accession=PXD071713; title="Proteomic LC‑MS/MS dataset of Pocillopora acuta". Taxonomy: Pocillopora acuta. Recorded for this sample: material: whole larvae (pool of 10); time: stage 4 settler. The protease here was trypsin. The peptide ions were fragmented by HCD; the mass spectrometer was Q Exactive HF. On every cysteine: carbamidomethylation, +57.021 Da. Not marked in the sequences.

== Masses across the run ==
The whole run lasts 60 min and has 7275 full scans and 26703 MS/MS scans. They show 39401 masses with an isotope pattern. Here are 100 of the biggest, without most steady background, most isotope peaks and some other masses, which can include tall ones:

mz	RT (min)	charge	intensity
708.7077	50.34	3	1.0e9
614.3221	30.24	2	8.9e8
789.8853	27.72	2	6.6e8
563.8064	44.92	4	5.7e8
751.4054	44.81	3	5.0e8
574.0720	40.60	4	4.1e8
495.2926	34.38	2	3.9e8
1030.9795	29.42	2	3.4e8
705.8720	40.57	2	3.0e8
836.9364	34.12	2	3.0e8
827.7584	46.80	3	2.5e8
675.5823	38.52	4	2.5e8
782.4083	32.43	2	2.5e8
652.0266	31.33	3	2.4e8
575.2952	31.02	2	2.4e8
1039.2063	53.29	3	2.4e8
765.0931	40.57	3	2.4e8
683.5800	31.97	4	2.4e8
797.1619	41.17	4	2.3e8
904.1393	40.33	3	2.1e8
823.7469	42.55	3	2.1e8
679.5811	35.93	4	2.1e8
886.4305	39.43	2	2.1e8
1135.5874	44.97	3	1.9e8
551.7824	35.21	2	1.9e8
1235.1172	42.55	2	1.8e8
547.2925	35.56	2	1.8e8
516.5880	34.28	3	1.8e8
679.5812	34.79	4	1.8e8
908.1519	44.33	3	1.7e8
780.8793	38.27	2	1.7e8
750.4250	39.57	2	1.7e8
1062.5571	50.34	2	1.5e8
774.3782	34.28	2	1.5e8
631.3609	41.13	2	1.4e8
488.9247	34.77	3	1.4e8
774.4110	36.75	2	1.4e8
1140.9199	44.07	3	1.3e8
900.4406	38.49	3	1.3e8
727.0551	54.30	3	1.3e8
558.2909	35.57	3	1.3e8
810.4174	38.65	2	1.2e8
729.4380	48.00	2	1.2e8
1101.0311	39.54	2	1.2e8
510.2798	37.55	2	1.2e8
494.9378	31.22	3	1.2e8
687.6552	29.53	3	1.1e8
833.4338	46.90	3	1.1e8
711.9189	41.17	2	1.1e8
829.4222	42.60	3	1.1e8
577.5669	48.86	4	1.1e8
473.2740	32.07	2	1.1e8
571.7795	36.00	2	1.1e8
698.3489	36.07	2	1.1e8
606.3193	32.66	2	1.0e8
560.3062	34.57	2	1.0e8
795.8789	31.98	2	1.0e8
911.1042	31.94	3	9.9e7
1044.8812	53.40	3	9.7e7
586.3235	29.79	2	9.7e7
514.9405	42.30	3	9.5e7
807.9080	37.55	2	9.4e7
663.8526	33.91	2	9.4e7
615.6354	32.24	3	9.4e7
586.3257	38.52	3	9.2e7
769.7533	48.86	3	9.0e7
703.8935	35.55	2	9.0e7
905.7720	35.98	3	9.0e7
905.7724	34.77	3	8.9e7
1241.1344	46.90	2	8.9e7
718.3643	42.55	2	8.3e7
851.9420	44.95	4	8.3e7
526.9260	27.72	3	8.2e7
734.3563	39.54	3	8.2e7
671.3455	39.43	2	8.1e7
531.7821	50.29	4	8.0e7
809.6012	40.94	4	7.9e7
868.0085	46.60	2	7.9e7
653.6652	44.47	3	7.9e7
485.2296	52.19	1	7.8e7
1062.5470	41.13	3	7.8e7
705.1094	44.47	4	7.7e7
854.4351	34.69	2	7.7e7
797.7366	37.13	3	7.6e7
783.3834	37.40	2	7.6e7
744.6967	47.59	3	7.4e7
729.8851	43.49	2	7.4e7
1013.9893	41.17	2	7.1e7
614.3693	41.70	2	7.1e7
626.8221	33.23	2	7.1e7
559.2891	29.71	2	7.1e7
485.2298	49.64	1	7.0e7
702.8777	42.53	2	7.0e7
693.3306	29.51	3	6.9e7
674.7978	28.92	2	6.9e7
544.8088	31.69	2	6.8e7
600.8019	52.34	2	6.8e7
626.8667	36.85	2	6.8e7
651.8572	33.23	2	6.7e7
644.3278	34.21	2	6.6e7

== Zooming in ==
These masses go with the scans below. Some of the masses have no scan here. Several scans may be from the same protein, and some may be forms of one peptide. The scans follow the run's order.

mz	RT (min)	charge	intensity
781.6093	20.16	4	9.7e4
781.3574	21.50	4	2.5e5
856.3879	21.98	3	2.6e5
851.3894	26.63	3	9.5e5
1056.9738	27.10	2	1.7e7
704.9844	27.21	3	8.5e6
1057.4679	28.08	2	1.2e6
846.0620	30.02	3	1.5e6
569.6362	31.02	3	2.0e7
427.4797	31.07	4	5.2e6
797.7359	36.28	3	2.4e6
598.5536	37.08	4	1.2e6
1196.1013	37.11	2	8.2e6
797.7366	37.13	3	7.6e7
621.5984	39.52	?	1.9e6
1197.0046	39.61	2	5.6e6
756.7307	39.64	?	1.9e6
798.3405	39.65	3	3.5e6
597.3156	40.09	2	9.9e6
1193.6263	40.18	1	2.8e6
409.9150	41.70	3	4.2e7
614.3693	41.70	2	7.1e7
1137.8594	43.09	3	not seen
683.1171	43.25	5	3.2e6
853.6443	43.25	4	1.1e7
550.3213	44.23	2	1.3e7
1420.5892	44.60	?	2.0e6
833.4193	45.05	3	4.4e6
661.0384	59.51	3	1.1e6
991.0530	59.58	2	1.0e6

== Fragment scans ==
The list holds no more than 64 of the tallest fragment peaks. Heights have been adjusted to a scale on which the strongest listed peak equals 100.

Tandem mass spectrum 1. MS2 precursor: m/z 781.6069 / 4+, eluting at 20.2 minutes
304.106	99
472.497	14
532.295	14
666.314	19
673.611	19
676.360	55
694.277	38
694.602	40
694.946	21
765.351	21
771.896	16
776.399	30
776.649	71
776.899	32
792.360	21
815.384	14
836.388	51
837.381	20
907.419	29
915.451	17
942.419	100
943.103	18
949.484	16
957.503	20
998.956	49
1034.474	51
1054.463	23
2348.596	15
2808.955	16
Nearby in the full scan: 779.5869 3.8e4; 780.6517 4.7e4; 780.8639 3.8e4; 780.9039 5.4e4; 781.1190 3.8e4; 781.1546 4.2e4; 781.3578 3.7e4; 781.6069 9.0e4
Identified fragments: y_8+ (676.360) | y_9+ (836.388) | y_10+ (907.419) | y_11+ (1054.463) | b_15++ (792.360) | b_18++ (942.419) | b_19++ (998.956) | b_19+++ (666.314) | b_20++ (1034.474)
Ranking:
1. MGTLQHSSSSERPGQGENLAM[+15.9949]ACGSGGLSAK as its M+2 isotope (60%)
Protein: SCP domain-containing protein (pdam_00015551, A0A3M6UHR5, Pocillopora damicornis), if the peptide is right

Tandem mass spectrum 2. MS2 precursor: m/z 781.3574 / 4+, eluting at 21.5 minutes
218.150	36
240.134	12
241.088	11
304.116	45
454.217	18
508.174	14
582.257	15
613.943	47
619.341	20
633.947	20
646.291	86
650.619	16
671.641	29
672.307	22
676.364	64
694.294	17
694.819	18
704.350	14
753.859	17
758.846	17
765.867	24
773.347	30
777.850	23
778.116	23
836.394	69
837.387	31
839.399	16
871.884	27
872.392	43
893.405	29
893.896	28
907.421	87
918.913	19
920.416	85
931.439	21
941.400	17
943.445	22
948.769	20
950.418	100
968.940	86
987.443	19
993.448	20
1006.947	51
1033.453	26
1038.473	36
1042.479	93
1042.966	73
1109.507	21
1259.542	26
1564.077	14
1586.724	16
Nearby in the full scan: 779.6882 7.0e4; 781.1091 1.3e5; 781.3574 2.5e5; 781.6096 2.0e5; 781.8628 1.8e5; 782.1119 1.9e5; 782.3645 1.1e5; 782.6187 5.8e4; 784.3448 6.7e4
Identified fragments: y_2+ (218.150) | y_7+ (619.341) | y_8+ (676.364) | y_9+ (836.394) | y_10++ (454.217) | y_11+ (1038.473) | y_12+ (1109.507) | b_18++ (950.418) | b_18+++ (633.947) | b_19+++ (671.641) | b_20++ (1042.479) | int(SSE) (304.116)
Ranking:
1. MGTLQHSSSSERP[+15.9949]GQGENLAMACGSGGLSAK as its M+1 isotope (55%)
2. M[+15.9949]GTLQHSSSSERPGQGENLAMACGSGGLSAK as its M+1 isotope (35%)
Protein: SCP domain-containing protein (pdam_00015551, A0A3M6UHR5, Pocillopora damicornis)

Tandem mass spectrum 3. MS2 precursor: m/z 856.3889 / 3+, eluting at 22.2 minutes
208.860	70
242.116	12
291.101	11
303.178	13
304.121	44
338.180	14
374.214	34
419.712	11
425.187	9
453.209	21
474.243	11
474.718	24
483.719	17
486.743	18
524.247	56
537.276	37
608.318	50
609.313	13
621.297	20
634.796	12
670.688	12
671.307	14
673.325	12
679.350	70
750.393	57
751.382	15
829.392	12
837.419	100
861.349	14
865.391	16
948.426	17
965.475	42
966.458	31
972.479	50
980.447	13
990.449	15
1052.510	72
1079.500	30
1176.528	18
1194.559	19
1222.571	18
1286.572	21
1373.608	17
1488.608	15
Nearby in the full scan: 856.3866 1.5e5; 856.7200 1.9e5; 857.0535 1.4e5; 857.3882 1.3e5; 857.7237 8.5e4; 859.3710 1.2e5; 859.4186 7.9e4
Identified fragments: y_2+ (303.178) | y_3+ (374.214) | y_4+ (537.276) | y_5+ (608.318) | y_6+ (679.350) | y_7+ (750.393) | y_8+ (837.419) | y_9+ (965.475) | y_10+ (1052.510) | y_12+ (1286.572) | y_13+ (1373.608) | b_3+ (338.180) | b_4+ (453.209) | b_5+ (524.247) | b_6+ (621.297) | b_8+ (865.391) | b_9++ (483.719) | b_10+ (1079.500) | b_11+ (1194.559) | y_9-H2O++ (474.243) | y_12-CH4SO+ (1222.571) | y_12-H2O++ (634.796) | b_9-H2O+ (948.426) | b_9-H2O++ (474.718) | b_11-H2O+ (1176.528) | int(PPM[+15.9949]TLD) (671.307)
Ranking:
1. SIHDAPPM[+15.9949]TLDSSM[+15.9949]SQSAAAYAQR (99%)
Protein: SCP domain-containing protein (pdam_00015551, A0A3M6UHR5, Pocillopora damicornis)

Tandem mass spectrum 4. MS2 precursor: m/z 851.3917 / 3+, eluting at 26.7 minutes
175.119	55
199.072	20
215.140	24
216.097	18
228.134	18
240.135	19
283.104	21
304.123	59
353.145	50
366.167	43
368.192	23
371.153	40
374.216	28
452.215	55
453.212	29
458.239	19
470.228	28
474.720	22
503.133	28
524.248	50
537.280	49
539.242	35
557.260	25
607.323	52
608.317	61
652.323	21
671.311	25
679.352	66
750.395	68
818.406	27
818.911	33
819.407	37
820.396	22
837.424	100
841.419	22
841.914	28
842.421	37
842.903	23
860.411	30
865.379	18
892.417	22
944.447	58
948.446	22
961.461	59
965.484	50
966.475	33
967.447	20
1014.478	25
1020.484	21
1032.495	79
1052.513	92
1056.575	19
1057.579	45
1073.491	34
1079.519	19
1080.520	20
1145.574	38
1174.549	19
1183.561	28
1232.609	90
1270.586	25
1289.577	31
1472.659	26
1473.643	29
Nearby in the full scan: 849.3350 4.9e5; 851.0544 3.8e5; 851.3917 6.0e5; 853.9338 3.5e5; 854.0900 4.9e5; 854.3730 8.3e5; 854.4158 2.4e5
Identified fragments: y_1+ (175.119) | y_3+ (374.216) | y_4+ (537.280) | y_5+ (608.317) | y_6+ (679.352) | y_7+ (750.395) | y_8+ (837.424) | y_9+ (965.484) | y_10+ (1052.513) | y_11+ (1183.561) | y_12+ (1270.586) | y_14+ (1472.659) | y_19++ (1014.478) | b_4+ (453.212) | b_5+ (524.248) | b_8+ (865.379) | b_10+ (1079.519) | y_8-H2O+ (819.407) | y_8-NH3+ (820.396) | y_9-NH3+ (948.446) | b_9-H2O++ (474.720) | int(PPM[+15.9949]TLD) (671.311) | b_10+ isotope (1080.520)
Ranking:
1. SIHDAPPM[+15.9949]TLDSSMSQSAAAYAQR as its M+1 isotope (90%)
Protein: SCP domain-containing protein (pdam_00015551, A0A3M6UHR5, Pocillopora damicornis)

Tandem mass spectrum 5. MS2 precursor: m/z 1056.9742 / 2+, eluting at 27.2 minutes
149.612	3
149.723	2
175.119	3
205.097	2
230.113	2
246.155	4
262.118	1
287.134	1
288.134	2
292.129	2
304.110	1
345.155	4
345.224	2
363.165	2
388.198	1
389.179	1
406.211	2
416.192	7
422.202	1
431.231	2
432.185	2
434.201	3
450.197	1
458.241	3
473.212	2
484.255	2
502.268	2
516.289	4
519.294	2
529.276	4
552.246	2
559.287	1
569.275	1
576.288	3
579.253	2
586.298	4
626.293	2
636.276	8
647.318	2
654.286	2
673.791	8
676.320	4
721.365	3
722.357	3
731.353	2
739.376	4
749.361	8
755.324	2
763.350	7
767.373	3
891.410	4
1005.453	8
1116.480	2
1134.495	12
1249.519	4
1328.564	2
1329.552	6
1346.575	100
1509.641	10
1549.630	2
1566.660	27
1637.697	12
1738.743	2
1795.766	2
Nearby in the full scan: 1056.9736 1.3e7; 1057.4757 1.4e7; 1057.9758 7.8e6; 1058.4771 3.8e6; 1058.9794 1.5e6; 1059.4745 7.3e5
Identified fragments: y_1+ (175.119) | y_2+ (246.155) | y_3+ (345.224) | y_5+ (516.289) | y_6+ (676.320) | y_7+ (763.350) | y_8+ (891.410) | y_9+ (1005.453) | y_10+ (1134.495) | y_11+ (1249.519) | y_12+ (1346.575) | y_12++ (673.791) | y_13+ (1509.641) | y_13++ (755.324) | y_14+ (1566.660) | y_15+ (1637.697) | y_16+ (1738.743) | y_17+ (1795.766) | b_8+ (767.373) | y_10-H2O+ (1116.480) | y_12-H2O+ (1328.564) | y_12-NH3+ (1329.552) | y_14-NH3+ (1549.630) | b_5-H2O+ (458.241) | b_6-H2O+ (529.276) | b_7-H2O+ (586.298) | b_8-H2O+ (749.361) | a_8+ (739.376) | int(GF) (205.097) | int(GTA) (230.113) | int(GFG) (262.118) | int(GTAG) (287.134) | int(AGY) (292.129) | int(GFGT) (363.165) | int(AGYP) (389.179)
Ranking:
1. IGFGTAGYPDENQSCGNVAR (99%)
Protein: Fibrinogen C-terminal domain-containing protein (pdam_00018067, A0A3M6USX8, Pocillopora damicornis)

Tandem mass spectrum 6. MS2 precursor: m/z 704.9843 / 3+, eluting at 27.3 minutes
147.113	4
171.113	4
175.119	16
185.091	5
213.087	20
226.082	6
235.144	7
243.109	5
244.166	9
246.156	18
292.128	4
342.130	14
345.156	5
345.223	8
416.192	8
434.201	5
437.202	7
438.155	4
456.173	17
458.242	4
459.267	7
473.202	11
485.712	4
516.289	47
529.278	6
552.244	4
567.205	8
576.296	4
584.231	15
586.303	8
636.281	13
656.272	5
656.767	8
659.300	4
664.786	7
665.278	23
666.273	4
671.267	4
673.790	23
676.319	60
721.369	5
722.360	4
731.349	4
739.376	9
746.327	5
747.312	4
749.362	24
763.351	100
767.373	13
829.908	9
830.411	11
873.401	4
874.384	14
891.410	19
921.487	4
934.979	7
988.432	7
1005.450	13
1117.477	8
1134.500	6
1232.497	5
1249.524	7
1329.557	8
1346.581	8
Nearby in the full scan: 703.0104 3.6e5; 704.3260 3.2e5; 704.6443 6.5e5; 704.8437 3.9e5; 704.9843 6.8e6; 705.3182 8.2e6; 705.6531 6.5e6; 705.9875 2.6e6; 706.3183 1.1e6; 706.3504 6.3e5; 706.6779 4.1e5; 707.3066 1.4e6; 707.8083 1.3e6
The same neutral mass as scan 5, at another charge and at about the same time. Recurring here: scan 5's y_6+, y_7+, y_8+, y_9+, y_10+, y_11+, y_12+ and y_12++.
Identified fragments: y_1+ (175.119) | y_2+ (246.156) | y_3+ (345.223) | y_4+ (459.267) | y_5+ (516.289) | y_6+ (676.319) | y_7+ (763.351) | y_8+ (891.410) | y_9+ (1005.450) | y_10+ (1134.500) | y_11+ (1249.524) | y_12+ (1346.581) | y_12++ (673.790) | b_2+ (171.113) | b_8+ (767.373) | y_7-NH3+ (746.327) | y_8-H2O+ (873.401) | y_8-NH3+ (874.384) | y_8-H2O++ (437.202) | y_9-NH3+ (988.432) | y_10-NH3+ (1117.477) | y_11-NH3+ (1232.497) | y_12-NH3+ (1329.557) | y_12-H2O++ (664.786) | y_12-NH3++ (665.278) | b_5-H2O+ (458.242) | b_6-H2O+ (529.278) | b_7-H2O+ (586.303) | b_8-H2O+ (749.362) | a_8+ (739.376) | int(PD-CO) (185.091) | int(PD) (213.087) | int(NQ) (243.109) | int(AGY) (292.128) | int(PDE) (342.130) | int(PDEN) (456.173) | int(PDENQ) (584.231) | int(PDENQS) (671.267)
Ranking:
1. IGFGTAGYPDENQSCGNVAR (99%)
Protein: Fibrinogen C-terminal domain-containing protein (pdam_00018067, A0A3M6USX8, Pocillopora damicornis)

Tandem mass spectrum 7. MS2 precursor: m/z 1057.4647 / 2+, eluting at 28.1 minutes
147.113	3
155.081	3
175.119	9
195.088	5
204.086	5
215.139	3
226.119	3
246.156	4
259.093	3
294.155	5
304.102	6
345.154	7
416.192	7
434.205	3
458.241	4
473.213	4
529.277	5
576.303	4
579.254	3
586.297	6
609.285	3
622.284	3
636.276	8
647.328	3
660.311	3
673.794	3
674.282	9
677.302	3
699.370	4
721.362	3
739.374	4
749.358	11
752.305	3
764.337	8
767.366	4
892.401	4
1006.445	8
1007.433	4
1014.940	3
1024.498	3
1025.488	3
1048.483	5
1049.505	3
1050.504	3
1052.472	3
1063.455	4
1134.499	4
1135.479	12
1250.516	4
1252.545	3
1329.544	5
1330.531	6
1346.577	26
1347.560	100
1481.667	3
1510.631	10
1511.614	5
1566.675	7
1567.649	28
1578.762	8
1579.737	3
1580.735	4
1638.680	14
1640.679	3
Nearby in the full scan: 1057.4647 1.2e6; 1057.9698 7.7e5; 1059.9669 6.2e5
Relative to scan 5, the neutral mass is about 0.98 Da heavier. Shared peaks include that scan's b_8+, y_1+ and y_2+. Moved by the same mass: that scan's y_6+ to 677.302, y_7+ to 764.337, y_8+ to 892.401, y_9+ to 1006.445, y_10+ to 1135.479.
Identified fragments: y_1+ (175.119) | y_2+ (246.156) | y_6+ (677.302) | y_7+ (764.337) | y_8+ (892.401) | y_9+ (1006.445) | y_10+ (1135.479) | y_11+ (1250.516) | y_12+ (1347.560) | y_12++ (674.282) | y_13+ (1510.631) | y_14+ (1567.649) | y_15+ (1638.680) | b_8+ (767.366) | y_12-H2O+ (1329.544) | y_12-NH3+ (1330.531) | b_5-H2O+ (458.241) | b_6-H2O+ (529.277) | b_7-H2O+ (586.297) | b_8-H2O+ (749.358) | a_8+ (739.374)
Ranking:
1. IGFGTAGYPDENQSCGN[+0.9840]VAR (90%)
Protein: Fibrinogen C-terminal domain-containing protein (pdam_00018067, A0A3M6USX8, Pocillopora damicornis)

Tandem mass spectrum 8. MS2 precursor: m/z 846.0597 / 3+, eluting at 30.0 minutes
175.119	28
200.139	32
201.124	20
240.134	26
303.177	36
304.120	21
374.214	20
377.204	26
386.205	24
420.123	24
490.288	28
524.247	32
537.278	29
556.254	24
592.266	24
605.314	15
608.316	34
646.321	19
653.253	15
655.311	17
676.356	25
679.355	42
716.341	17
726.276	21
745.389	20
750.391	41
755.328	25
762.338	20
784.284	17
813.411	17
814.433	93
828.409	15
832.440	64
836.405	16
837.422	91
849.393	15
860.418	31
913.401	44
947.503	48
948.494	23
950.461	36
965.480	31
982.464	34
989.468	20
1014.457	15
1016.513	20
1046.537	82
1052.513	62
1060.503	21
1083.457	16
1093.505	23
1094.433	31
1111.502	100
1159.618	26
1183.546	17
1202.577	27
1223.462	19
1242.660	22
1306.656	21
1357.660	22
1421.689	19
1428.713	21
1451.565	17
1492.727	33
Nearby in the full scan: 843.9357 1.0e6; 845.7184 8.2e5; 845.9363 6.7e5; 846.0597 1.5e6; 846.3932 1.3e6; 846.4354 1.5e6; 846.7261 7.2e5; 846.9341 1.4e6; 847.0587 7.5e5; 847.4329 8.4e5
Identified fragments: y_1+ (175.119) | y_2+ (303.177) | y_3+ (374.214) | y_4+ (537.278) | y_5+ (608.316) | y_6+ (679.355) | y_7+ (750.391) | y_8+ (837.422) | y_9+ (965.480) | y_10+ (1052.513) | y_11+ (1183.546) | b_2+ (201.124) | b_5+ (524.247) | b_8+ (849.393) | int(PPMTLD) (655.311)
Ranking:
1. SIHDAPPMTLDSSMSQSAAAYAQR as its M+1 isotope (99%)
Protein: SCP domain-containing protein (pdam_00015551, A0A3M6UHR5, Pocillopora damicornis)

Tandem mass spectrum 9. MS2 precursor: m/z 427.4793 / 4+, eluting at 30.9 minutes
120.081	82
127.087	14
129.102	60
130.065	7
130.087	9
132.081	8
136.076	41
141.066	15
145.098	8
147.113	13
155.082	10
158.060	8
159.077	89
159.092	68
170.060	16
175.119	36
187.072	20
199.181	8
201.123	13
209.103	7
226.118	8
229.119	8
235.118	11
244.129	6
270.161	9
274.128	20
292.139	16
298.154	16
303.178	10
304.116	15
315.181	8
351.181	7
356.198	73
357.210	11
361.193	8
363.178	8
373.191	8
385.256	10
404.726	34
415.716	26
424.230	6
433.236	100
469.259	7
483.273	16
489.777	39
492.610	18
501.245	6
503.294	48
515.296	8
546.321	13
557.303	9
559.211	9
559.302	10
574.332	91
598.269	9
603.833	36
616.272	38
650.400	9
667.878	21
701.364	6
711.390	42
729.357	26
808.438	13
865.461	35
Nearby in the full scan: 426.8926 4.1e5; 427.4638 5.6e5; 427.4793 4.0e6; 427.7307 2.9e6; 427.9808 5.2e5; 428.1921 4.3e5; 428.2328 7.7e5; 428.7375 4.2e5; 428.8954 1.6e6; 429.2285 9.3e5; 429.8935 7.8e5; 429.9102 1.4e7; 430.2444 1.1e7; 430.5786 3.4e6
Identified fragments: y_1+ (175.119) | y_2+ (303.178) | y_4+ (503.294) | y_5+ (574.332) | y_6+ (711.390) | y_6++ (356.198) | y_7+ (808.438) | y_7++ (404.726) | y_8+ (865.461) | y_8++ (433.236) | y_9++ (489.777) | y_10++ (546.321) | y_11++ (603.833) | y_12++ (667.878) | b_2+ (187.072) | b_4+ (501.245) | b_5+ (616.272) | b_6+ (729.357) | y_5-NH3+ (557.303) | y_8-H2O++ (424.230) | a_2+ (159.077) | a_6+ (701.364) | int(GP-CO) (127.087) | int(GP) (155.082) | int(SL) (201.123) | int(HA) (209.103) | int(DL) (229.119) | int(PH) (235.118) | int(KD) (244.129) | int(GPH) (292.139) | int(WK) (315.181) | int(GPHA) (363.178) | imm. W (159.092)
Ranking:
1. DAWKDLIGPHASLQR (99%)
Protein: Fibrinogen C-terminal domain-containing protein (pdam_00018067, A0A3M6USX8, Pocillopora damicornis)

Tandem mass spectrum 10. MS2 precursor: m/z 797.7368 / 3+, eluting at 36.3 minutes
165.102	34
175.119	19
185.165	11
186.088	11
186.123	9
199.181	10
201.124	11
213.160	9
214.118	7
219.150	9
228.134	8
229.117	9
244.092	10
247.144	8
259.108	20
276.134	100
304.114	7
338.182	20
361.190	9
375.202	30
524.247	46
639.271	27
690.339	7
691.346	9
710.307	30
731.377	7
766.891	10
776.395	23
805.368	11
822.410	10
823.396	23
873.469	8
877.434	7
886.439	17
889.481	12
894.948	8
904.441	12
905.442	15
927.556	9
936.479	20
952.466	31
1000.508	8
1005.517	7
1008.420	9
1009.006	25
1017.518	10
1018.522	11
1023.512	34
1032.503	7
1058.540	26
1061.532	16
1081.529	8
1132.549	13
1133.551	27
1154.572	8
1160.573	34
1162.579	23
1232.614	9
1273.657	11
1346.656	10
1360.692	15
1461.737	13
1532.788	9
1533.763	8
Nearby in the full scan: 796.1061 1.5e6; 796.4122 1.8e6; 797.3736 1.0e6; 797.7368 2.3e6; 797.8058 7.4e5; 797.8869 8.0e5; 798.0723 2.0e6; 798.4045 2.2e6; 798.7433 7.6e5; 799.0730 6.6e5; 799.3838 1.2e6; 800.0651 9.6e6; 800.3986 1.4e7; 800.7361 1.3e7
Identified fragments: y_1+ (175.119) | y_2+ (338.182) | y_4+ (524.247) | y_5+ (639.271) | y_6+ (710.307) | y_7+ (823.396) | y_8+ (936.479) | y_9+ (1023.512) | y_10+ (1160.573) | y_11+ (1273.657) | y_12+ (1360.692) | y_13+ (1461.737) | y_14++ (766.891) | y_16++ (894.948) | y_17++ (952.466) | y_18++ (1009.006) | y_19++ (1058.540) | b_2+ (276.134) | b_3+ (375.202) | b_6+ (731.377) | y_15-NH3++ (822.410) | y_16-NH3++ (886.439) | b_2-NH3+ (259.108) | b_14-NH3++ (776.395) | int(VI-CO) (185.165) | int(SL) (201.124) | int(VI) (213.160) | int(QV) (228.134) | int(ID) (229.117) | int(DQ) (244.092)
Ranking:
1. FQVIDQQATSLHSLIADGEYR (99%)
Protein: Fibrinogen C-terminal domain-containing protein (pdam_00018067, A0A3M6USX8, Pocillopora damicornis)

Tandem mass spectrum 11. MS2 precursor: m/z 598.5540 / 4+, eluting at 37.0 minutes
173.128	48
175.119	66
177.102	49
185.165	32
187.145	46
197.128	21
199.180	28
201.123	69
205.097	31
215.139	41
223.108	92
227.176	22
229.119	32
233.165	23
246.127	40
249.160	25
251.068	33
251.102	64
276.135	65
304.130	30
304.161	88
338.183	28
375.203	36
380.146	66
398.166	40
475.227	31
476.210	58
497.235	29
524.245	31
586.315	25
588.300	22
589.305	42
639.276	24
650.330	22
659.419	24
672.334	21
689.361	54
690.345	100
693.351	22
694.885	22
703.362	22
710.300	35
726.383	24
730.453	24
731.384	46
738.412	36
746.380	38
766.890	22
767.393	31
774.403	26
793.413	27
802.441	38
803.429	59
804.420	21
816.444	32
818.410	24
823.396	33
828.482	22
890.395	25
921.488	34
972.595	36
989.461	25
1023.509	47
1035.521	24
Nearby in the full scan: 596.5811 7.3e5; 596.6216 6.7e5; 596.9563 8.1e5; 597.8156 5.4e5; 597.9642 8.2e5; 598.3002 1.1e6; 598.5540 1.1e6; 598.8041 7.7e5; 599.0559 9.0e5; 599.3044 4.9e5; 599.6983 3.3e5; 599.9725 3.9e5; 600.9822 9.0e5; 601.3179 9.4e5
The same neutral mass as scan 10, at another charge. Shared peaks include scan 10's b_3+, y_1+, y_2+, y_4+, y_5+, y_7+, y_9+ and y_14++.
Identified fragments: y_1+ (175.119) | y_2+ (338.183) | y_4+ (524.245) | y_5+ (639.276) | y_7+ (823.396) | y_9+ (1023.509) | y_14++ (766.890) | b_2+ (276.135) | b_3+ (375.203) | y_12-NH3++ (672.334) | y_14++ isotope (767.393)
Ranking:
1. FQVIDQQATSLHSLIADGEYR (99%)
Protein: Fibrinogen C-terminal domain-containing protein (pdam_00018067, A0A3M6USX8, Pocillopora damicornis)

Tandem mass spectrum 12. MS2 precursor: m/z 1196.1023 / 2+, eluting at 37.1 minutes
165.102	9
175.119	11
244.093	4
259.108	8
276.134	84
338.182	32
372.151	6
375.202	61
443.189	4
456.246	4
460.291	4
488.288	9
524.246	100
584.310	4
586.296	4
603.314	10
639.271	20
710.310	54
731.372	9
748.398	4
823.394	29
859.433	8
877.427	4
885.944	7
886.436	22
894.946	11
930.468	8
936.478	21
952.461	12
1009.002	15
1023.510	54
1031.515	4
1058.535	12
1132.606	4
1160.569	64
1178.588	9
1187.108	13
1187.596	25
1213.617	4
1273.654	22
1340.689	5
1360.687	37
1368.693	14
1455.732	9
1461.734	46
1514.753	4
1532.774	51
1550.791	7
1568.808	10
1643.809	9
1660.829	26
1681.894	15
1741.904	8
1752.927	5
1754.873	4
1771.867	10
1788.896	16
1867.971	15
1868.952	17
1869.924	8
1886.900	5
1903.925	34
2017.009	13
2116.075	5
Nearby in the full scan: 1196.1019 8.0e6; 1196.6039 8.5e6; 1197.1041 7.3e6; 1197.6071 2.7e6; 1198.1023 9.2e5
The same neutral mass as scan 10, in a different charge state. Shared peaks include scan 10's y_10+, y_11+, y_12+, y_13+, y_16++, y_17++, y_18++ and y_19++.
Identified fragments: y_1+ (175.119) | y_2+ (338.182) | y_4+ (524.246) | y_5+ (639.271) | y_6+ (710.310) | y_7+ (823.394) | y_8+ (936.478) | y_9+ (1023.510) | y_10+ (1160.569) | y_11+ (1273.654) | y_12+ (1360.687) | y_13+ (1461.734) | y_14+ (1532.774) | y_15+ (1660.829) | y_16+ (1788.896) | y_16++ (894.946) | y_17+ (1903.925) | y_17++ (952.461) | y_18+ (2017.009) | y_18++ (1009.002) | y_19+ (2116.075) | y_19++ (1058.535) | b_2+ (276.134) | b_3+ (375.202) | b_4+ (488.288) | b_5+ (603.314) | b_6+ (731.372) | b_7+ (859.433) | b_8+ (930.468) | b_9+ (1031.515) | b_12+ (1368.693) | b_13+ (1455.732) | b_14+ (1568.808) | b_15+ (1681.894) | b_16+ (1752.927) | b_17+ (1867.971) | y_14-H2O+ (1514.753) | y_15-NH3+ (1643.809) | y_16-NH3+ (1771.867) | y_16-H2O++ (885.944) | y_16-NH3++ (886.436) | y_17-NH3+ (1886.900) | b_2-NH3+ (259.108) | b_11-H2O+ (1213.617) | b_14-H2O+ (1550.791) | a_4+ (460.291) | a_12+ (1340.689) | p-NH3++ (1187.596) | int(DQ) (244.093) | int(DQQ) (372.151) | int(DQQA) (443.189) | int(QVID) (456.246)
Ranking:
1. FQVIDQQATSLHSLIADGEYR (99%)
Protein: Fibrinogen C-terminal domain-containing protein (pdam_00018067, A0A3M6USX8, Pocillopora damicornis)

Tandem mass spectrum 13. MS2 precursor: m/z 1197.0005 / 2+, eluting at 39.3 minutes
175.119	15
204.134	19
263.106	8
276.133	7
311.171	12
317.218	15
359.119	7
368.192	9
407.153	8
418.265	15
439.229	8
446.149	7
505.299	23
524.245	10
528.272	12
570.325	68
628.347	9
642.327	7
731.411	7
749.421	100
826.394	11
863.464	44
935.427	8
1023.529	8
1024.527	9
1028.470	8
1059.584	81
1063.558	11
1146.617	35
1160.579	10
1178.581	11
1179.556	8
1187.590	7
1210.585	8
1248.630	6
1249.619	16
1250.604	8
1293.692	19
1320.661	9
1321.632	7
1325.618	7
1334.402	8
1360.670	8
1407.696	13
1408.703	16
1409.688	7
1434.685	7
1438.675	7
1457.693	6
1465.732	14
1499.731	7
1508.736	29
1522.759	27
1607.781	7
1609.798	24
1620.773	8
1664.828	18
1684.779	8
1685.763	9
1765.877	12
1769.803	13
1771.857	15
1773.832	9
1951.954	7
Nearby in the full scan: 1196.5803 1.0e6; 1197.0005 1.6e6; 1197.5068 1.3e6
Identified fragments: y_2+ (204.134) | y_3+ (317.218) | y_4+ (418.265) | y_5+ (505.299) | y_7+ (749.421) | y_8+ (863.464) | y_10+ (1059.584) | y_11+ (1146.617) | y_12+ (1293.692) | y_13+ (1408.703) | y_14+ (1465.732) | y_15+ (1522.759) | y_16+ (1609.798) | y_17+ (1769.803) | y_7-H2O+ (731.411) | b_4-H2O+ (359.119) | b_5-H2O+ (446.149) | int(PVN) (311.171) | int(GDFS) (407.153) | int(PVNPFS) (642.327)
Ranking:
1. DSSSSCCSGGDFSPVNPFSTLGK (99%)
Protein: Fibrinogen C-terminal domain-containing protein (pdam_00018067, A0A3M6USX8, Pocillopora damicornis)

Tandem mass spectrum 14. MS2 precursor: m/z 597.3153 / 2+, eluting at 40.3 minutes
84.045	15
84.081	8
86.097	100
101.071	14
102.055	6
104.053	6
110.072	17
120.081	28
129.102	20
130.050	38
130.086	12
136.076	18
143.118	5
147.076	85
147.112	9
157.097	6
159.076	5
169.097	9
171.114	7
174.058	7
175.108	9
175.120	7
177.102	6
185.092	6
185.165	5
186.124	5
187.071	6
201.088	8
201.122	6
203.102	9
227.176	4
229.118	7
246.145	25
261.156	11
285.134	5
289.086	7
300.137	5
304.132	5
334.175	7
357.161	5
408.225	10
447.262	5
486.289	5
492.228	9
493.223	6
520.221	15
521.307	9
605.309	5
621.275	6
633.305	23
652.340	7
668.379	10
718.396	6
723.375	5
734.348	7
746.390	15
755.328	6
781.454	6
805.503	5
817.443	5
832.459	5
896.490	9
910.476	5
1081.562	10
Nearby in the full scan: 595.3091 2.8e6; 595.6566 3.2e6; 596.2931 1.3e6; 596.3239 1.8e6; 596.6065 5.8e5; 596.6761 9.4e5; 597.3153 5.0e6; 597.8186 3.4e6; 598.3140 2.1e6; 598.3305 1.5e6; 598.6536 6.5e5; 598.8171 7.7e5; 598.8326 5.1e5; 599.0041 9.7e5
Identified fragments: y_1+ (147.076) | y_2+ (246.145) | b_2+ (203.102) | y_1-NH3+ (130.050) | y_2-NH3+ (229.118) | b_2-H2O+ (185.092) | a_2+ (175.108) | int(PA) (169.097) | int(IL) (227.176) | int(PAM) (300.137) | int(GYI) (334.175) | int(PAMG) (357.161) | int(GYIL) (447.262) | int(PAMGY) (520.221) | int(PAMGYI) (633.305) | imm. Q-NH3 (84.045) | imm. L/I (86.097) | imm. Q (101.071) | imm. M (104.053) | imm. Y (136.076)
Ranking:
1. TTPAMGYILVQ (90%)
Protein: Fibrinogen C-terminal domain-containing protein (pdam_00018067, A0A3M6USX8, Pocillopora damicornis)
Probably mixed in: LGQDLFLFNK (2+, m/z 597.83): y_1+ (147.112) | b_2+ (171.114) | y_2+ (261.156) | y_3+ (408.225) | y_4+ (521.307) | y_5+ (668.379) | y_7+ (896.490) | y_9+ (1081.562)

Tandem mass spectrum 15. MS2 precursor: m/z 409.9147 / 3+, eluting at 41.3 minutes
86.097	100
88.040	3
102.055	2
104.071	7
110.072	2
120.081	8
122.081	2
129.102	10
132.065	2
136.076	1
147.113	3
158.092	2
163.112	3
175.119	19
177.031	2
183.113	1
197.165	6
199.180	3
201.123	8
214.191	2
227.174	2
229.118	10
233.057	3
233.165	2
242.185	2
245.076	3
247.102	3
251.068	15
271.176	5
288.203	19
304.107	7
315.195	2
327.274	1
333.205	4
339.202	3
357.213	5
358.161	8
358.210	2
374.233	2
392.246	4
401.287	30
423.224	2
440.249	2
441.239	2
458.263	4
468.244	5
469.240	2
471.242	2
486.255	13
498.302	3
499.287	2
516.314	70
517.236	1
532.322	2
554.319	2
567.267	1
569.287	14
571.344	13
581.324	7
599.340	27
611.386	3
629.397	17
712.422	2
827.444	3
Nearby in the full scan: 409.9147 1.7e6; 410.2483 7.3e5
Identified fragments: y_1+ (175.119) | y_2+ (288.203) | y_3+ (401.287) | y_4+ (516.314) | y_5+ (629.397) | b_2+ (242.185) | b_3+ (357.213) | b_4+ (486.255) | b_5+ (599.340) | b_6+ (712.422) | b_7+ (827.444) | y_1-NH3+ (158.092) | y_2-NH3+ (271.176) | y_4-H2O+ (498.302) | y_4-NH3+ (499.287) | y_5-H2O+ (611.386) | b_3-H2O+ (339.202) | b_4-H2O+ (468.244) | b_5-H2O+ (581.324) | a_2+ (214.191) | a_4+ (458.263) | a_5+ (571.344) | int(LL-CO) (199.180) | int(LD-CO) (201.123) | int(LL) (227.174) | int(LD) (229.118) | int(DE) (245.076) | int(LDE) (358.161) | int(LDEL) (471.242) | imm. L/I (86.097) | imm. D (88.040) | imm. E (102.055)
Ranking:
1. KLDELLDLIR (99%)
Protein: a variant or close relative of Fibrinogen C-terminal domain-containing protein (pdam_00018067, A0A3M6USX8, Pocillopora damicornis)

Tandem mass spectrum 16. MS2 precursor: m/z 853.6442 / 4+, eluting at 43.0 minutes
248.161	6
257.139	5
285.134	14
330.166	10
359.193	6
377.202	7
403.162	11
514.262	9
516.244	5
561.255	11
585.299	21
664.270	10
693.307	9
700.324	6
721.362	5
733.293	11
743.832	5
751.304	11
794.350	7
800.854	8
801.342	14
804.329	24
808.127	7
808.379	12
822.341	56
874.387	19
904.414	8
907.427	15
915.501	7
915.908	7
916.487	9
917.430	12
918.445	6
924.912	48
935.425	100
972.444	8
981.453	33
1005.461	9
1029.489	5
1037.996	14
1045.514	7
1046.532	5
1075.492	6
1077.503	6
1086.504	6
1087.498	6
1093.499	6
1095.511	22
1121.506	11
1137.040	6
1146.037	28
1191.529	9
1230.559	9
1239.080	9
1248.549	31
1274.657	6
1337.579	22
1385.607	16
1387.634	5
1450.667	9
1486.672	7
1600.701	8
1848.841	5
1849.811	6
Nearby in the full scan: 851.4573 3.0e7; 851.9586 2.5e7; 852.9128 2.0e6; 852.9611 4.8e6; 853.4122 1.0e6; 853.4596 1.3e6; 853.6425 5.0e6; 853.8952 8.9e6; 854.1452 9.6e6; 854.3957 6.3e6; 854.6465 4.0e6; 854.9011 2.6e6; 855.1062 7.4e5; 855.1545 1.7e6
Identified fragments: y_2+ (248.161) | y_3+ (377.202) | y_4+ (514.262) | y_5+ (585.299) | y_6+ (700.324) | y_8+ (904.414) | y_9+ (1005.461) | y_11+ (1191.529) | y_12+ (1248.549) | y_13+ (1385.607) | y_13++ (693.307) | y_14++ (743.832) | y_15+ (1600.701) | y_15++ (800.854) | y_16++ (874.387) | y_17++ (924.912) | y_18++ (981.453) | y_19++ (1037.996) | y_20++ (1095.511) | y_21++ (1146.037) | y_22++ (1239.080) | b_2+ (285.134) | b_5+ (664.270) | b_6+ (751.304) | b_7+ (822.341) | b_8+ (935.425) | b_9+ (1121.506) | b_9++ (561.255) | b_11+ (1337.579) | b_12+ (1450.667) | y_3-H2O+ (359.193) | y_17-H2O++ (915.908) | y_18-H2O++ (972.444) | y_19-NH3++ (1029.489) | y_20-H2O++ (1086.504) | b_6-H2O+ (733.293) | b_7-H2O+ (804.329) | a_2+ (257.139) | a_7+ (794.350) | a_8+ (907.427) | int(TDL) (330.166) | int(WTD) (403.162) | int(LWTD) (516.244)
Ranking:
1. HFTYDSALWTDLITFNTHGGETGFDAHETK (99%)
Protein: Fibrinogen C-terminal domain-containing protein (pdam_00018067, A0A3M6USX8, Pocillopora damicornis)

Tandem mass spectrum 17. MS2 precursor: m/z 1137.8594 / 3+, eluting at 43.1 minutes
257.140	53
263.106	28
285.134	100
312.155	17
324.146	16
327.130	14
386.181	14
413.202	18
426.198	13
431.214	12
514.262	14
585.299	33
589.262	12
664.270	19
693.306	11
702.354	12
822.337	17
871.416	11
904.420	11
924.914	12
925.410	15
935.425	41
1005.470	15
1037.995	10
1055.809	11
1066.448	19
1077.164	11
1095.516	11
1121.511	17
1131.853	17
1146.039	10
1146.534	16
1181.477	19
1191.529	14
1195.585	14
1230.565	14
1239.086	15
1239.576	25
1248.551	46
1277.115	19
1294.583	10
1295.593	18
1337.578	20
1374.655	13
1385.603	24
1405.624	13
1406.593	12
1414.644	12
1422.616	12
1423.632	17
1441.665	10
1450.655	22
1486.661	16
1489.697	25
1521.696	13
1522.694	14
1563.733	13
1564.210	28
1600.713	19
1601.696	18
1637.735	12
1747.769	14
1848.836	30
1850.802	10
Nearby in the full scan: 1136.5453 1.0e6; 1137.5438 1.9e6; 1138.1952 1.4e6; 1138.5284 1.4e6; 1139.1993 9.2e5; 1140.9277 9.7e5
Same neutral mass as scan 16, at another charge and at about the same time. Shared peaks include scan 16's y_13+, y_13++, y_15+, y_17++, y_19++, y_20++, y_21++ and y_22++.
Identified fragments: y_4+ (514.262) | y_5+ (585.299) | y_8+ (904.420) | y_9+ (1005.470) | y_11+ (1191.529) | y_12+ (1248.551) | y_13+ (1385.603) | y_13++ (693.306) | y_14+ (1486.661) | y_15+ (1600.713) | y_16+ (1747.769) | y_17+ (1848.836) | y_17++ (924.914) | y_19++ (1037.995) | y_20++ (1095.516) | y_21++ (1146.039) | y_22++ (1239.086) | y_23++ (1295.593) | y_25++ (1374.655) | y_28++ (1564.210) | y_29++ (1637.735) | b_2+ (285.134) | b_3+ (386.181) | b_5+ (664.270) | b_7+ (822.337) | b_8+ (935.425) | b_9+ (1121.511) | b_11+ (1337.578) | b_12+ (1450.655) | b_13+ (1563.733) | y_22-NH3++ (1230.565) | y_26-NH3++ (1423.632) | b_25-NH3++ (1405.624) | a_2+ (257.140) | p-H2O+++ (1131.853) | y_17++ isotope (925.410) | y_21++ isotope (1146.534)
Ranking:
1. HFTYDSALWTDLITFNTHGGETGFDAHETK (99%)
Protein: Fibrinogen C-terminal domain-containing protein (pdam_00018067, A0A3M6USX8, Pocillopora damicornis)

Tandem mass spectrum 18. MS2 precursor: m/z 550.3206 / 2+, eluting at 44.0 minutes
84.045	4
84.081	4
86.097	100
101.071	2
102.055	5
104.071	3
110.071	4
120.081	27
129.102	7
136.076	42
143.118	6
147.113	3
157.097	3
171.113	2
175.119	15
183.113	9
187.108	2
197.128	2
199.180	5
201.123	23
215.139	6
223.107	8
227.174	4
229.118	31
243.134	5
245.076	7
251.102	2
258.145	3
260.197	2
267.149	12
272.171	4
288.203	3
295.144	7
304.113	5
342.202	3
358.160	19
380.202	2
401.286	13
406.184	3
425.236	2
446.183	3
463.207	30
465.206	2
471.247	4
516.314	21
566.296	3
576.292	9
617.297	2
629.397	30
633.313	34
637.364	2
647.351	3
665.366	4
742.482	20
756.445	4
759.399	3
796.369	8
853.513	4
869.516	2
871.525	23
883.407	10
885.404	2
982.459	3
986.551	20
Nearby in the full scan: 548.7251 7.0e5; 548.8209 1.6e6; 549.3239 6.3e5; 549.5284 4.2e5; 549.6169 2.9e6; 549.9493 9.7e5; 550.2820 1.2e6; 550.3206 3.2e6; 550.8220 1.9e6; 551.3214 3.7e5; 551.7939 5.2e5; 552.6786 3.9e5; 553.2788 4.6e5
Compared with scan 15, this peptide measures about 128.10 Da lighter. Shared peaks include that scan's y_1+, y_2+, y_3+, y_4+ and y_5+. Moved by the same mass: that scan's b_3+ to 229.118 (b_2+ here), b_4+ to 358.160 (b_3+ here), b_5+ to 471.247 (b_4+ here).
Identified fragments: y_1+ (175.119) | y_2+ (288.203) | y_3+ (401.286) | y_4+ (516.314) | y_5+ (629.397) | y_6+ (742.482) | y_7+ (871.525) | y_8+ (986.551) | b_2+ (229.118) | b_3+ (358.160) | b_4+ (471.247) | y_7-H2O+ (853.513) | a_2+ (201.123) | int(LL-CO) (199.180) | int(EL-CO) (215.139) | int(LL) (227.174) | int(EL) (243.134) | int(DE) (245.076) | int(LLD) (342.202) | imm. E-H2O (84.045) | imm. L/I (86.097) | imm. E (102.055)
Ranking:
1. LDELLDLIR (99%)
Protein: a variant or close relative of Fibrinogen C-terminal domain-containing protein (pdam_00018067, A0A3M6USX8, Pocillopora damicornis)

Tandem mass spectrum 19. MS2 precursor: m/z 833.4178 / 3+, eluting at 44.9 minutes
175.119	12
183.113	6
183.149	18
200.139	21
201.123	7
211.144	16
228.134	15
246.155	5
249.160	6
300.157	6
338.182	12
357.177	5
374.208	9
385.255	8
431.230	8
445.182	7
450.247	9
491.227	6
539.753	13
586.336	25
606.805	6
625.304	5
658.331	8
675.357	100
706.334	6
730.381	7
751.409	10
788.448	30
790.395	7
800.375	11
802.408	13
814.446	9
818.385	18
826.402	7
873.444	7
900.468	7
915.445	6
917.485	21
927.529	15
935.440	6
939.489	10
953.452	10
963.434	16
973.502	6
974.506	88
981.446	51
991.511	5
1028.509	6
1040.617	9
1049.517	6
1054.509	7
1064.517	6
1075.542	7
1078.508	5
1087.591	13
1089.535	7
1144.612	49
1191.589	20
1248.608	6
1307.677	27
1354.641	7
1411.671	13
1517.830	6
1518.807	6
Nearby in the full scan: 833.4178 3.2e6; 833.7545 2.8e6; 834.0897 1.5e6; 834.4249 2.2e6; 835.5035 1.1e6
Identified fragments: y_1+ (175.119) | y_2+ (246.155) | y_4+ (450.247) | y_6+ (675.357) | y_6++ (338.182) | y_7+ (788.448) | y_8+ (917.485) | y_9+ (974.506) | y_10+ (1087.591) | y_11+ (1144.612) | y_12+ (1307.677) | b_4+ (445.182) | b_7+ (818.385) | b_8+ (981.446) | b_8++ (491.227) | b_9+ (1078.508) | b_9++ (539.753) | b_10+ (1191.589) | b_11+ (1354.641) | b_12+ (1411.671) | b_12++ (706.334) | y_6-NH3+ (658.331) | b_7-H2O+ (800.375) | b_8-H2O+ (963.434) | a_8+ (953.452) | int(PL-CO) (183.149) | int(PL) (211.144) | int(GLG) (228.134) | int(LGE) (300.157) | int(GLGE) (357.177) | int(PYL) (374.208) | int(PLYG) (431.230)
Ranking:
1. YGHSPYLYPLYGLGELPQGFAR (99%)
Protein: Rab GDP dissociation inhibitor (pdam_00016543, A0A3M6TFN9, Pocillopora damicornis)

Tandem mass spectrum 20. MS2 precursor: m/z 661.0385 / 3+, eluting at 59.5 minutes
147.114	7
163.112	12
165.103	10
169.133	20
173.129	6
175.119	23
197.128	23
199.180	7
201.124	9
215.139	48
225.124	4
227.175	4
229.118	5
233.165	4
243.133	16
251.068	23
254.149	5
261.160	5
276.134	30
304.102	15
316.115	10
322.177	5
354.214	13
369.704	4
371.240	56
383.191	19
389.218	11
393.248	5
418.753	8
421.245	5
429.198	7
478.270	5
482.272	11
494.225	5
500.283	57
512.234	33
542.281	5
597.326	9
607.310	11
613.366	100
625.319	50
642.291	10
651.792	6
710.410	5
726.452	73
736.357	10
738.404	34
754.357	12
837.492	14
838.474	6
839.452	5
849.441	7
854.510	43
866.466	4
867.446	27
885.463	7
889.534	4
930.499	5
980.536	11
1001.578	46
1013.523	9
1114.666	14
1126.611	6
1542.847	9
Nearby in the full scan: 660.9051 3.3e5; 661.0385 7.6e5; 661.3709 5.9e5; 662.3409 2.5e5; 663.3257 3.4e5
Identified fragments: y_1+ (175.119) | y_3+ (371.240) | y_4+ (500.283) | y_5+ (613.366) | y_6+ (726.452) | y_7+ (854.510) | y_8+ (1001.578) | y_9+ (1114.666) | y_13+ (1542.847) | b_2+ (243.133) | b_6+ (625.319) | b_7+ (754.357) | b_8+ (867.446) | b_9+ (980.536) | y_3-NH3+ (354.214) | y_4-H2O+ (482.272) | y_7-H2O++ (418.753) | b_2-H2O+ (225.124) | b_3-H2O+ (322.177) | b_4-H2O+ (421.245) | b_5-H2O+ (478.270) | b_6-H2O+ (607.310) | b_7-H2O+ (736.357) | b_8-H2O+ (849.441) | a_2+ (215.139) | a_6+ (597.326) | a_8+ (839.452) | int(PV-CO) (169.133) | int(PV) (197.128) | int(II-CO) (199.180) | int(II) (227.175) | int(IF-CO) (233.165) | int(PVG) (254.149) | int(IF) (261.160) | int(FQ) (276.134) | int(GEE) (316.115) | int(PVGE) (383.191) | int(IFQ) (389.218) | int(GEEI) (429.198) | int(PVGEE) (512.234)
Ranking:
1. ELPVGEEIIFQLIEPVR (99%)
Protein: PDZ domain-containing protein (pdam_00018023, A0A3M6TF69, Pocillopora damicornis)

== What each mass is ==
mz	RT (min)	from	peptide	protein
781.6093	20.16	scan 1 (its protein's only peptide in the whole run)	MGTLQHSSSSERPGQGENLAM[+15.9949]ACGSGGLSAK as its M+2 isotope (uncertain)	SCP domain-containing protein (A0A3M6UHR5), if the peptide is right (rests on one peptide)
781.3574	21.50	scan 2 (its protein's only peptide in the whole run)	MGTLQHSSSSERP[+15.9949]GQGENLAMACGSGGLSAK as its M+1 isotope (site uncertain)	SCP domain-containing protein (A0A3M6UHR5) (rests on one peptide)
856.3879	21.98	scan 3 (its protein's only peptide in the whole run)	SIHDAPPM[+15.9949]TLDSSM[+15.9949]SQSAAAYAQR	SCP domain-containing protein (A0A3M6UHR5) (rests on one peptide)
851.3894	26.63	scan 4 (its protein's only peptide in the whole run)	SIHDAPPM[+15.9949]TLDSSMSQSAAAYAQR as its M+1 isotope	SCP domain-containing protein (A0A3M6UHR5) (rests on one peptide)
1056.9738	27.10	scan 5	IGFGTAGYPDENQSCGNVAR	Fibrinogen C-terminal domain-containing protein (A0A3M6USX8)
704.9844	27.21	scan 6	IGFGTAGYPDENQSCGNVAR	Fibrinogen C-terminal domain-containing protein (A0A3M6USX8)
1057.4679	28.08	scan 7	IGFGTAGYPDENQSCGN[+0.9840]VAR	Fibrinogen C-terminal domain-containing protein (A0A3M6USX8)
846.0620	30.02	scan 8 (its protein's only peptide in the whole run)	SIHDAPPMTLDSSMSQSAAAYAQR as its M+1 isotope	SCP domain-containing protein (A0A3M6UHR5) (rests on one peptide)
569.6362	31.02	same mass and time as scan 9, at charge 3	DAWKDLIGPHASLQR	Fibrinogen C-terminal domain-containing protein (A0A3M6USX8)
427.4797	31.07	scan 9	DAWKDLIGPHASLQR	Fibrinogen C-terminal domain-containing protein (A0A3M6USX8)
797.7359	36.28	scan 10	FQVIDQQATSLHSLIADGEYR	Fibrinogen C-terminal domain-containing protein (A0A3M6USX8)
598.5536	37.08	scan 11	FQVIDQQATSLHSLIADGEYR	Fibrinogen C-terminal domain-containing protein (A0A3M6USX8)
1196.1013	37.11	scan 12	FQVIDQQATSLHSLIADGEYR	Fibrinogen C-terminal domain-containing protein (A0A3M6USX8)
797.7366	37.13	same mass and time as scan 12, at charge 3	FQVIDQQATSLHSLIADGEYR	Fibrinogen C-terminal domain-containing protein (A0A3M6USX8)
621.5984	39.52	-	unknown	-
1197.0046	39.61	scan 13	DSSSSCCSGGDFSPVNPFSTLGK	Fibrinogen C-terminal domain-containing protein (A0A3M6USX8)
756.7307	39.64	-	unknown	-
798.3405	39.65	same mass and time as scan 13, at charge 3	DSSSSCCSGGDFSPVNPFSTLGK	Fibrinogen C-terminal domain-containing protein (A0A3M6USX8)
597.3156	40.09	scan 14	TTPAMGYILVQ	Fibrinogen C-terminal domain-containing protein (A0A3M6USX8)
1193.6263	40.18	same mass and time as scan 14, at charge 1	TTPAMGYILVQ	Fibrinogen C-terminal domain-containing protein (A0A3M6USX8)
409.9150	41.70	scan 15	KLDELLDLIR	a variant or close relative of Fibrinogen C-terminal domain-containing protein (A0A3M6USX8)
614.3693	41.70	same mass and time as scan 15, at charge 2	KLDELLDLIR	a variant or close relative of Fibrinogen C-terminal domain-containing protein (A0A3M6USX8)
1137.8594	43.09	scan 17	HFTYDSALWTDLITFNTHGGETGFDAHETK	Fibrinogen C-terminal domain-containing protein (A0A3M6USX8)
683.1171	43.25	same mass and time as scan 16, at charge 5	HFTYDSALWTDLITFNTHGGETGFDAHETK	Fibrinogen C-terminal domain-containing protein (A0A3M6USX8)
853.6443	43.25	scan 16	HFTYDSALWTDLITFNTHGGETGFDAHETK	Fibrinogen C-terminal domain-containing protein (A0A3M6USX8)
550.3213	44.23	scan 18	LDELLDLIR	a variant or close relative of Fibrinogen C-terminal domain-containing protein (A0A3M6USX8)
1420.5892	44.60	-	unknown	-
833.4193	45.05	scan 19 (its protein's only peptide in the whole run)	YGHSPYLYPLYGLGELPQGFAR	Rab GDP dissociation inhibitor (A0A3M6TFN9) (rests on one peptide)
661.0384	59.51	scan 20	ELPVGEEIIFQLIEPVR	PDZ domain-containing protein (A0A3M6TF69)
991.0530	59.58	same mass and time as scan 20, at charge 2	ELPVGEEIIFQLIEPVR	PDZ domain-containing protein (A0A3M6TF69)

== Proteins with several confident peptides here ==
- Scans 2, 3, 4 and 8: 2 peptides of SCP domain-containing protein (pdam_00015551, A0A3M6UHR5, Pocillopora damicornis). These scans cover residues 67-97 and 220-243 of its 544 residues. Scan 1 may belong here too.
- Scans 5, 6, 7, 9, 10, 11, 12, 13, 14, 15, 16, 17 and 18: 8 peptides of Fibrinogen C-terminal domain-containing protein (pdam_00018067, A0A3M6USX8, Pocillopora damicornis) or of its close relatives.